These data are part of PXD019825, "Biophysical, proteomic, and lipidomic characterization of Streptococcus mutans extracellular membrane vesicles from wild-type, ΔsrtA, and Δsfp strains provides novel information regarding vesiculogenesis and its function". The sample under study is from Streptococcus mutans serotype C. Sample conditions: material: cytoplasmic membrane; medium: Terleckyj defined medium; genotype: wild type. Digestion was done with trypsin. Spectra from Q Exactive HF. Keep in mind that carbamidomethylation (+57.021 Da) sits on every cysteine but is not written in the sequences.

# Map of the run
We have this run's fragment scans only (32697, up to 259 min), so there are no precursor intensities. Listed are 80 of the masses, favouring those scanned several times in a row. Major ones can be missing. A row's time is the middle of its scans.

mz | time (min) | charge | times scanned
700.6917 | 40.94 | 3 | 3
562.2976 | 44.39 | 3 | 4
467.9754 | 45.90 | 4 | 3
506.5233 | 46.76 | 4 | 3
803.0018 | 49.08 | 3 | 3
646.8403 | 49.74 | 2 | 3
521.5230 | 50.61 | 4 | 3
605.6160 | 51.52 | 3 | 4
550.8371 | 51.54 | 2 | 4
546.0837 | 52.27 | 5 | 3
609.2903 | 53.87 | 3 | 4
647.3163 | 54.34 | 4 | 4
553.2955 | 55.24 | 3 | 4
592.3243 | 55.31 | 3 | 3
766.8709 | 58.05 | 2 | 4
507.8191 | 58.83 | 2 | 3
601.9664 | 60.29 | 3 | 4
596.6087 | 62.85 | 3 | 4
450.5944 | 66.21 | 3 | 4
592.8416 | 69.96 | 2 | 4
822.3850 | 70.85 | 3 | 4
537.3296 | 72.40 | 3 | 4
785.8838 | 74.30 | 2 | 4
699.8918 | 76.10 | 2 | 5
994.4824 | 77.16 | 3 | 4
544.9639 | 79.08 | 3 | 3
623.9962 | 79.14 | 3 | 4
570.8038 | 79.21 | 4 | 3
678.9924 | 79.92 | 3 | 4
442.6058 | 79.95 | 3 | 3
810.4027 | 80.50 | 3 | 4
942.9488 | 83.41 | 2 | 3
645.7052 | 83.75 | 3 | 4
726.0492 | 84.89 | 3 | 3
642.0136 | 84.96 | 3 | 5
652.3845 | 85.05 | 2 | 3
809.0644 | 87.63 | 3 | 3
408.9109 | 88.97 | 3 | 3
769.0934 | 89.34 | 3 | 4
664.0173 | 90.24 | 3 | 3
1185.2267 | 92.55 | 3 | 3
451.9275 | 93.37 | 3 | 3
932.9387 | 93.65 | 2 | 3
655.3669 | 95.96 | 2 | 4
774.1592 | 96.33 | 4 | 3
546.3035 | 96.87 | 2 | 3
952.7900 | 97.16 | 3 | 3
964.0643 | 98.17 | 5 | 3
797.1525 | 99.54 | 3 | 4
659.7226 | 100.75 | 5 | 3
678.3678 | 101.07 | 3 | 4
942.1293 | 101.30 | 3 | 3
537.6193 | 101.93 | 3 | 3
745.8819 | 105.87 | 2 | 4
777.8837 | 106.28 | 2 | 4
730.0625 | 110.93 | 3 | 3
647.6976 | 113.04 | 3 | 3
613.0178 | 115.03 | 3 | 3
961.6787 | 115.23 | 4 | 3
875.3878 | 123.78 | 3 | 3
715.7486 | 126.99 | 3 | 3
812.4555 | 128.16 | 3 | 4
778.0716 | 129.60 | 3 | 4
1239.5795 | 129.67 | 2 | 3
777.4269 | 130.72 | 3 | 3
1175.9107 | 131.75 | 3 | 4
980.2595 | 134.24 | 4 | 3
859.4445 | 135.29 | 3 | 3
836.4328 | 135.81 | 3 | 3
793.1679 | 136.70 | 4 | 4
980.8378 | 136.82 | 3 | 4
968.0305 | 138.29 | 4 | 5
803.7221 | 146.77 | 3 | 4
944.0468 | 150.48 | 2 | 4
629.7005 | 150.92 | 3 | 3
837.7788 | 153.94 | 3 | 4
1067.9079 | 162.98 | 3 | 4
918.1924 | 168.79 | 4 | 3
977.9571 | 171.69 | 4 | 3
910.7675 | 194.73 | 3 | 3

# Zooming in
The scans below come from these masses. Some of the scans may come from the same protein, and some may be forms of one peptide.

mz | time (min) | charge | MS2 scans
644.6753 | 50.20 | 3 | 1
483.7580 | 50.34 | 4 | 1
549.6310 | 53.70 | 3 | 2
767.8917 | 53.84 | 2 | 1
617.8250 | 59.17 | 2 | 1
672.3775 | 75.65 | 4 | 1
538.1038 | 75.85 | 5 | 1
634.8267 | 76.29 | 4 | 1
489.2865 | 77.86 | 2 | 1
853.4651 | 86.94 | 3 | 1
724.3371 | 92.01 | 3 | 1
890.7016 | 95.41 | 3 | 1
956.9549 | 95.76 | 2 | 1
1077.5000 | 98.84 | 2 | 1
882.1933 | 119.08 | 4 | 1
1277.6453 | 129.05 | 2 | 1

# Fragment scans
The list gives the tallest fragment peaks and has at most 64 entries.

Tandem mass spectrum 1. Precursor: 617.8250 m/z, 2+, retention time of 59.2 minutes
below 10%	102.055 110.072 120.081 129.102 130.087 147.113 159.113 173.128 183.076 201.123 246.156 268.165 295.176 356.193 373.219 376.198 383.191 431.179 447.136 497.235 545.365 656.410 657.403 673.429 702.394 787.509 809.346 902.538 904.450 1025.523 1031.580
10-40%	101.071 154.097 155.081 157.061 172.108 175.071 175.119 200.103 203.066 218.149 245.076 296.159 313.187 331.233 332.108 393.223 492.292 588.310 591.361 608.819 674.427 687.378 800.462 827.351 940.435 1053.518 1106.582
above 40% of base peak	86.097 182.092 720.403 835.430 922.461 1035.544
ID: QALSDEVVFAR
How sure: 99%
Source protein: Cation-transporting P-type ATPase (IGS65_000915, A0AAX1K2Q8)
Interpreted peaks:
86.097: imm. L/I
922.461: y8
1035.544: y9
720.403: y6
182.092: b2-18
835.430: y7
492.292: y4
608.819: precursor-18^2
591.361: y5
172.108: a2
203.066: internal SD
393.223: y3
200.103: b2
175.119: y1
296.159: b3-17
175.071: internal SD-28
313.187: b3
245.076: internal DE
332.108: internal SDE
1106.582: y10
101.071: a1
497.235: b5-18
295.176: b3-18
246.156: y2
201.123: internal LS
102.055: imm. E
376.198: y3-17
173.128: internal LS-28
383.191: b4-17
183.076: b2-17
904.450: y8-18
702.394: y6-18
120.081: imm. F
431.179: internal SDEV
Probable second peptide in the scan: EVDRDPDLLIVSQPTR (3+), giving y3 373.219, y5 588.310, y6 687.378, y7 800.462, b7 827.351, b8 940.435, b9 1053.518

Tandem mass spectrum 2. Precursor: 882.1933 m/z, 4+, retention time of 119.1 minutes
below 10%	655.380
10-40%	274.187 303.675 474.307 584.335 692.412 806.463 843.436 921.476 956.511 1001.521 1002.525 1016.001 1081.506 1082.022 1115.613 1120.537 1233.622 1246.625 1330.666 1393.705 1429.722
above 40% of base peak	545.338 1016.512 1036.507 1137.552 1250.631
ID: KADIGVAMGITGTDVAKESADMILTDDNFASIVR with an M+1 precursor
How sure: 99%
Source protein: Cation-transporting P-type ATPase (IGS65_000915, A0AAX1K2Q8)
Interpreted peaks:
1137.552: y10
1036.507: y9
1016.512: b21^2 13C
1250.631: y11
545.338: y5
921.476: y8
1016.001: b21^2
843.436: b9
956.511: b10
474.307: y4
806.463: y7
1081.506: b22^2
584.335: b6
1330.666: b14
1120.537: y10-17
274.187: y2
1233.622: y11-17
1429.722: b15
692.412: y6
655.380: b7

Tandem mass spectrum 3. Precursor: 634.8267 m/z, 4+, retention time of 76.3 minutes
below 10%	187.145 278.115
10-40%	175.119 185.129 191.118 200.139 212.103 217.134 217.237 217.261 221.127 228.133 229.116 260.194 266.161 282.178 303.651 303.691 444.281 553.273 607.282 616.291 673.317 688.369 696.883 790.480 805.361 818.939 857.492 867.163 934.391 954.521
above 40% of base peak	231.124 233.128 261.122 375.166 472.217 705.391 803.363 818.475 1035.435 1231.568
ID: KLSYVNLIPYNPVTEHDQYSR
How sure: 99%
Source protein: Probable dual-specificity RNA methyltransferase RlmN (rlmN, Q8DVG8)
Interpreted peaks:
233.128: internal PY-28
1231.568: y10
818.475: b7
705.391: b6
1035.435: y8
261.122: internal PY
472.217: internal PYNP
375.166: internal PYN
803.363: y13^2
673.317: y11^2
616.291: y10^2
805.361: y6
607.282: y10-18^2
934.391: y7
553.273: y4
175.119: y1
790.480: a7
200.139: internal NL-28
212.103: internal NP
688.369: b6-17
228.133: internal NL
278.115: internal YN

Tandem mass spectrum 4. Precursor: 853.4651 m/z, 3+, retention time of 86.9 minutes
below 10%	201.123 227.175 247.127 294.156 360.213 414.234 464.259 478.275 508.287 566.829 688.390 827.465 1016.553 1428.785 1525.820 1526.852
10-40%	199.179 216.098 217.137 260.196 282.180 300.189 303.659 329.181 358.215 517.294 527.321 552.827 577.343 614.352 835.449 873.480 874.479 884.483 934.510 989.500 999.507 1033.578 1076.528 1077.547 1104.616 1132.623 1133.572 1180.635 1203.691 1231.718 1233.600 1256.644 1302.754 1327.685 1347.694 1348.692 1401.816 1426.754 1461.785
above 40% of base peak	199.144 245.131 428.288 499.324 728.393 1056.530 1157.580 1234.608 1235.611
ID: VVTNLQALGHVVAVTGDGVNDAPALK
How sure: 90%
Source protein: Cation-transporting P-type ATPase (IGS65_000915, A0AAX1K2Q8)
Interpreted peaks:
428.288: y4
1157.580: y12
1056.530: y11
499.324: y5
728.393: y7
199.144: b2
1033.578: b10
884.483: y9
1327.685: y14
1302.754: b13
999.507: y10
1256.644: y13
1426.754: y15
1231.718: b12
517.294: b10^2
216.098: internal TN
260.196: y2
282.180: b3-18
614.352: y6
1401.816: b14
300.189: b3
1180.635: y24^2
329.181: internal TNL
527.321: b5
201.123: internal VT
294.156: internal GHV
566.829: b11^2
414.234: b4
1016.553: y21^2
508.287: b10-18^2
827.465: y8
1525.820: y16

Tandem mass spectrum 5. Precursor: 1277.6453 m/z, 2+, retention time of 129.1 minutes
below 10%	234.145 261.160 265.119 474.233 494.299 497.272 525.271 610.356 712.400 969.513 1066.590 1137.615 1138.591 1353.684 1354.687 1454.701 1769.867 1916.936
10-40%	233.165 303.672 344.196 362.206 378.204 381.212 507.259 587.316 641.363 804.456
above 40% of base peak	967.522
ID: FLTYIFNSNTSEAVPSAAFLFSK
How sure: 99%
Source protein: Cation-transporting P-type ATPase (IGS65_000915, A0AAX1K2Q8)
Interpreted peaks:
967.522: y9
344.196: b3-18
381.212: y3
507.259: b4-18
641.363: y5
362.206: b3
233.165: a2
587.316: internal PSAAFL
378.204: internal LTY
261.160: b2
265.119: internal TY
494.299: y4
712.400: y6
1769.867: y17
1066.590: y10
525.271: b4
474.233: internal PSAAF
1916.936: y18
234.145: y2
497.272: a4
1137.615: y11

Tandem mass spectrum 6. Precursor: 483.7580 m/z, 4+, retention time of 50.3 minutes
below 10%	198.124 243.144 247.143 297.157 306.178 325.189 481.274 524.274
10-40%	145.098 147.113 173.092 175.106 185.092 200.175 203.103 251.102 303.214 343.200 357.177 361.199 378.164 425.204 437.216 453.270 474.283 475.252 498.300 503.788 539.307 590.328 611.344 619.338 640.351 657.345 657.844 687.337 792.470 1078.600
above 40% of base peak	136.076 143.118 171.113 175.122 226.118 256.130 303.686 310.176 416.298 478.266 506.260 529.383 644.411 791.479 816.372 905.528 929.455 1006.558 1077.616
ID: KVDYIAANKIEYVDYK
How sure: 99%
Source protein: Small ribosomal subunit protein bS18 (rpsR, P66474)
Interpreted peaks:
310.176: y2
136.076: imm. Y
506.260: b4
816.372: y6
478.266: a4
929.455: y7
147.113: y1
425.204: y3
343.200: b3
657.844: y11^2 13C
657.345: y11^2
687.337: y5
619.338: b5
378.164: internal VDY
200.175: a2
524.274: y4
325.189: b3-18
Probable second peptide in the scan: VATTATNFDILKR (3+), giving b2 171.113, y2 303.214, y3 416.298, y4 529.383, y5 644.411, y6 791.479, y7 905.528

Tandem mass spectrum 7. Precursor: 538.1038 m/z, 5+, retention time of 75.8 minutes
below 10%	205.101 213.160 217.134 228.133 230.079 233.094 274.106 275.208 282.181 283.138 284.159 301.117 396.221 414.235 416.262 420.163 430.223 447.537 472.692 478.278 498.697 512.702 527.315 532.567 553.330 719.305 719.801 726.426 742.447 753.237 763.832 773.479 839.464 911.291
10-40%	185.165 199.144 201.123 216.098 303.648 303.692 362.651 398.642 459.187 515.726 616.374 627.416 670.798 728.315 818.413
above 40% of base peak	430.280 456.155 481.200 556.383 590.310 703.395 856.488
Relative to scan 4, the neutral mass is about 128.11 Da heavier. Shared peaks include scan 4's b2, b4 and b5. Moved by the same mass: that scan's y6 to 742.447 (y7 here), y7 to 856.488 (y8 here).
ID: VVTNLQALGHVVAVTGDGVNDAPALKK
How sure: 90%
Source protein: Cation-transporting P-type ATPase (IGS65_000915, A0AAX1K2Q8)
Interpreted peaks:
556.383: y5
856.488: y8
199.144: b2
627.416: y6
275.208: y2
478.278: y9^2
414.235: b4
726.426: b7
282.181: b3-18
396.221: b4-18
527.315: b5
742.447: y7
839.464: y8-17
274.106: internal TGD
230.079: internal GDG

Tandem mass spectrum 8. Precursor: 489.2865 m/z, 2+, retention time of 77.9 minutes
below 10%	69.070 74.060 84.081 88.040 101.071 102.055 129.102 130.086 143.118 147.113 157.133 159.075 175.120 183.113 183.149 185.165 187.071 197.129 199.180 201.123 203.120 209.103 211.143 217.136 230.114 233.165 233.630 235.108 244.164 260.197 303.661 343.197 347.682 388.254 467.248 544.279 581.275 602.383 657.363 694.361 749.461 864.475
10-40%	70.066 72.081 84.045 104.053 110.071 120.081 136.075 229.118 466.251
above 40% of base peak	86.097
ID: IDFLTGALK
How sure: 99%
Source protein: Alpha/beta hydrolase (IGS65_004775, A0AAX1K4X3)
Interpreted peaks:
86.097: imm. L/I
120.081: imm. F
229.118: b2
201.123: a2
84.081: imm. K-17
749.461: y7
129.102: y1-18
864.475: y8
147.113: y1
602.383: y6
74.060: imm. T
88.040: imm. D
130.086: y1-17
260.197: y2
388.254: y4
230.114: internal TGA
343.197: internal LTGA
159.075: internal TG

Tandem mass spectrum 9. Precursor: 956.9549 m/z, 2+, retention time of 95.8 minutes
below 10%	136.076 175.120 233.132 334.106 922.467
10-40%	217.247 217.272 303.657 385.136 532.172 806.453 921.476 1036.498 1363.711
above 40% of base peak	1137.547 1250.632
ID: ESADM(ox)ILTDDNFASIVR
How sure: 90%
Source protein: Cation-transporting P-type ATPase (IGS65_000915, A0AAX1K2Q8)
Interpreted peaks:
1137.547: y10
1250.632: y11
532.172: b5-18
1036.498: y9
921.476: y8
1363.711: y12
806.453: y7
385.136: b4-18
334.106: internal ADM(ox)
175.120: y1

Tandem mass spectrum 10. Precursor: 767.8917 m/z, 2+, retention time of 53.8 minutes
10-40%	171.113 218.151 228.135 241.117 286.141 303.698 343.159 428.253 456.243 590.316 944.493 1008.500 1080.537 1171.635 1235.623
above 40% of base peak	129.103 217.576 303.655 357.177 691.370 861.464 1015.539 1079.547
ID: ADIGVAM(ox)GITGTDVAK
How sure: 99%
Source protein: Cation-transporting P-type ATPase (IGS65_000915, A0AAX1K2Q8)
Interpreted peaks:
861.464: y9
1079.547: y11
691.370: y7
1015.539: y11-64
129.103: y1-18
357.177: b4
456.243: b5
218.151: y2
590.316: y6
1235.623: y13
1008.500: y10
1171.635: y13-64
428.253: a5
286.141: internal DIG
171.113: internal IG
228.135: internal GVA

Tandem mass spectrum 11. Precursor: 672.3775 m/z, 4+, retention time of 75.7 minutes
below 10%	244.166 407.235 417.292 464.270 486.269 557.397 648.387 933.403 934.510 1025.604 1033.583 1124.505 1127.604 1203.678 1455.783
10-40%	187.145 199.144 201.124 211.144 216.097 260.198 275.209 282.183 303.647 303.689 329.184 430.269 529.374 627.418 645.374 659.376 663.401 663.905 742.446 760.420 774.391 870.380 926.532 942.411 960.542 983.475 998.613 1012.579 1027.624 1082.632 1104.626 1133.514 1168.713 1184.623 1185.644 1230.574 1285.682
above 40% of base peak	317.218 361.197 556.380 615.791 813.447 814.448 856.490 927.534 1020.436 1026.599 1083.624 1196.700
The same neutral mass as scan 7, in a different charge state and at about the same time. The peaks in common include that scan's b2, y2, y5, y6, y7 and y8.
ID: VVTNLQALGHVVAVTGDGVNDAPALKK
How sure: 90%
Source protein: Cation-transporting P-type ATPase (IGS65_000915, A0AAX1K2Q8)
Interpreted peaks:
856.490: y8
556.380: y5
199.144: b2
627.418: y6
1285.682: y13
1184.623: y12
742.446: y7
282.183: b3-18
329.184: internal TNL
1185.644: y24-17^2
1012.579: y10
275.209: y2
1455.783: y15
1033.583: b10
1127.604: y11
Probable second peptide in the scan: RVTEVLDLVGLK (2+), giving y2 260.198, y3 317.218, b4 486.269, y5 529.374, b7 813.447, b8 926.532, b9 1025.604

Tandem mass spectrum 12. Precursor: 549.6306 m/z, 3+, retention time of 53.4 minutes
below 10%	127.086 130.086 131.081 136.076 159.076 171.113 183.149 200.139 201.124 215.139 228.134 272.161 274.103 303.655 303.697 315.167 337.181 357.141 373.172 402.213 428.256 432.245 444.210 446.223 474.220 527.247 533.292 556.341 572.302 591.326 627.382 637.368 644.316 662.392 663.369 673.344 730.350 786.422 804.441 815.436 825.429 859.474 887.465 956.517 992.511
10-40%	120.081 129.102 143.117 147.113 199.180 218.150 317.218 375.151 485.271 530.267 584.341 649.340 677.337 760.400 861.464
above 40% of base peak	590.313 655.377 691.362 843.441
Against scan 10, the neutral mass is about 112.10 Da heavier. Recurring here: scan 10's y2, y6, y7 and y9.
ID: KADIGVAMGITGTDVAK
How sure: 99%
Source protein: Cation-transporting P-type ATPase (IGS65_000915, A0AAX1K2Q8)
Interpreted peaks:
691.362: y7
655.377: b7
590.313: y6
843.441: b9
129.102: y1-18
861.464: y9
584.341: b6
218.150: y2
143.117: internal IG-28
147.113: y1
317.218: y3
485.271: b5
375.151: internal TGTD
673.344: y7-18
130.086: y1-17
533.292: y5
804.441: y8
171.113: internal IG
956.517: b10
274.103: internal GTD
315.167: b3
786.422: b8
825.429: b9-18
627.382: a7
131.081: internal TG-28
572.302: y6-18
200.139: b2
159.076: internal TG
432.245: y4
556.341: a6
637.368: b7-18
337.181: y7-18^2
272.161: internal GIT
215.139: internal IT
428.256: b4
201.124: y2-17
992.511: y10
373.172: internal GTDV
228.134: internal GVA

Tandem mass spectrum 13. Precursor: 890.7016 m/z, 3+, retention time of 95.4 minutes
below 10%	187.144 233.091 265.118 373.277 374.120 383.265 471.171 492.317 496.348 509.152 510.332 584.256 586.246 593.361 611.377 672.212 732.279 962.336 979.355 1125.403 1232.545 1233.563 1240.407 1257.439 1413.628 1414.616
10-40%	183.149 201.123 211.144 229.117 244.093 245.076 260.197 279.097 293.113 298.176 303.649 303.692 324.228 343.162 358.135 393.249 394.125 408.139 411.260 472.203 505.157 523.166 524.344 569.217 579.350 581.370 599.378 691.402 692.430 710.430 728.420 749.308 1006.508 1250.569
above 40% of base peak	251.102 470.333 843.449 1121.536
ID: DLNENYDDYDYEDYDEEPIIK
How sure: 99%
Source protein: Cell wall synthase accessory phosphoprotein MacP (macP, A0AAX1K373)
Interpreted peaks:
470.333: y4
843.449: y7
1121.536: y9
251.102: internal YD-28
211.144: internal PI
260.197: y2
1006.508: y8
201.123: a2
324.228: internal PII
279.097: internal YD
728.420: y6
183.149: internal PI-28
1250.569: y10
244.093: internal NE
245.076: internal ED
599.378: y5
749.308: b6
394.125: internal YDD
408.139: internal DYE
581.370: y5-18
472.203: b4
293.113: internal YE
229.117: b2
523.166: internal DYED
343.162: b3
358.135: internal NEN
569.217: b5-17
586.246: b5
374.120: internal DEE
1233.563: y10-17
1125.403: b9-17
265.118: internal YE-28
979.355: b8
509.152: internal DDYD
962.336: b8-17
471.171: internal DEEP
1240.407: b10-17
732.279: b6-17
1257.439: b10
1413.628: y11
373.277: y3
187.144: y3^2

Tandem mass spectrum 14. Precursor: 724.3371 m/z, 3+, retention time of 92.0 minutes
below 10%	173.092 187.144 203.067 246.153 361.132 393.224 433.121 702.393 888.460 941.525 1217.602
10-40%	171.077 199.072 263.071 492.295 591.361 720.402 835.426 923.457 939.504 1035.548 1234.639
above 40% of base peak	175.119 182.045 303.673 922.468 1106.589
ID: DM(ox)SDDDLKQALSDEVVFAR with an M+1 precursor
How sure: 99%
Source protein: Cation-transporting P-type ATPase (IGS65_000915, A0AAX1K2Q8)
Interpreted peaks:
922.468: y8
175.119: y1
1106.589: y10
1035.548: y9
1234.639: y11
492.295: y4
720.402: y6
835.426: y7
263.071: b2
591.361: y5
199.072: b2-64
1217.602: y11-17
433.121: internal SDDD
393.224: y3
702.393: y6-18
246.153: y2
203.067: internal SD

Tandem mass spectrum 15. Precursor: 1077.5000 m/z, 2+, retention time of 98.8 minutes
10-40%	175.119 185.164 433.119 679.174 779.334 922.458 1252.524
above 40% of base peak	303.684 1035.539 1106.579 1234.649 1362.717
Relative to scan 1, this peptide measures about 919.35 Da heavier. Shared peaks include that scan's y1, y8, y9 and y10.
ID: DMSDDDLKQALSDEVVFAR
How sure: 90%
Source protein: Cation-transporting P-type ATPase (IGS65_000915, A0AAX1K2Q8)
Interpreted peaks:
1234.649: y11
1106.579: y10
1362.717: y12
1035.539: y9
922.458: y8
679.174: b6
175.119: y1
433.119: internal SDDD

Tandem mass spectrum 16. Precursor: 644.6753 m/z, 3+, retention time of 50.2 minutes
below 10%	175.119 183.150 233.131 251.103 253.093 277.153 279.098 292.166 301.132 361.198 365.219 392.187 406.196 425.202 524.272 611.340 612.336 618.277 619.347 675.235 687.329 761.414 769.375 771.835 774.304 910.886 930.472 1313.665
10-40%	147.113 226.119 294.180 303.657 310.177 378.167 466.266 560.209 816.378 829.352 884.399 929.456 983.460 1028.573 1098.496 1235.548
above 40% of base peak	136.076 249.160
Same neutral mass as scan 6, in a different charge state and at about the same time. Recurring here: that scan's b5, y1, y2, y3, y4, y5, y6 and y7.
ID: KVDYIAANKIEYVDYK
How sure: 99%
Source protein: Small ribosomal subunit protein bS18 (rpsR, P66474)
Interpreted peaks:
136.076: imm. Y
249.160: internal YI-28
310.177: y2
147.113: y1
816.378: y6
929.456: y7
378.167: internal VDY
292.166: y2-18
279.098: internal DY
761.414: b7
425.202: y3
687.329: y5
251.103: internal DY-28
1313.665: y11
277.153: internal YI
619.347: b5
524.272: y4
406.196: internal IEY

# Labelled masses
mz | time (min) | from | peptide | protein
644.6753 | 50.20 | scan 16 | KVDYIAANKIEYVDYK | rpsR
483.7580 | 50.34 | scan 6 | KVDYIAANKIEYVDYK | rpsR
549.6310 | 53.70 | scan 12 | KADIGVAMGITGTDVAK | Cation-transporting P-type ATPase (A0AAX1K2Q8)
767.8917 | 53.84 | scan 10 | ADIGVAM(ox)GITGTDVAK | Cation-transporting P-type ATPase (A0AAX1K2Q8)
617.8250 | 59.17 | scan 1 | QALSDEVVFAR | Cation-transporting P-type ATPase (A0AAX1K2Q8)
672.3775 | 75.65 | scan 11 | VVTNLQALGHVVAVTGDGVNDAPALKK | Cation-transporting P-type ATPase (A0AAX1K2Q8)
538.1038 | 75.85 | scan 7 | VVTNLQALGHVVAVTGDGVNDAPALKK | Cation-transporting P-type ATPase (A0AAX1K2Q8)
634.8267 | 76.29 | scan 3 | KLSYVNLIPYNPVTEHDQYSR | rlmN
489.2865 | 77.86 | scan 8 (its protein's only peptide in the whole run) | IDFLTGALK | Alpha/beta hydrolase (A0AAX1K4X3) (rests on one peptide)
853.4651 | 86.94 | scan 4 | VVTNLQALGHVVAVTGDGVNDAPALK | Cation-transporting P-type ATPase (A0AAX1K2Q8)
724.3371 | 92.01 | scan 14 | DM(ox)SDDDLKQALSDEVVFAR with an M+1 precursor | Cation-transporting P-type ATPase (A0AAX1K2Q8)
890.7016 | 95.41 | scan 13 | DLNENYDDYDYEDYDEEPIIK | macP
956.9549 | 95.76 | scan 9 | ESADM(ox)ILTDDNFASIVR | Cation-transporting P-type ATPase (A0AAX1K2Q8)
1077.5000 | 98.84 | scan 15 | DMSDDDLKQALSDEVVFAR | Cation-transporting P-type ATPase (A0AAX1K2Q8)
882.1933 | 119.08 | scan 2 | KADIGVAMGITGTDVAKESADMILTDDNFASIVR with an M+1 precursor | Cation-transporting P-type ATPase (A0AAX1K2Q8)
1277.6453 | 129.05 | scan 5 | FLTYIFNSNTSEAVPSAAFLFSK | Cation-transporting P-type ATPase (A0AAX1K2Q8)

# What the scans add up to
- Scans 1, 2, 4, 5, 7, 9, 10, 11, 12, 14 and 15: 9 peptides of Cation-transporting P-type ATPase (IGS65_000915, A0AAX1K2Q8). These scans cover residues 614-632, 641-700 and 715-737 of its 930 residues.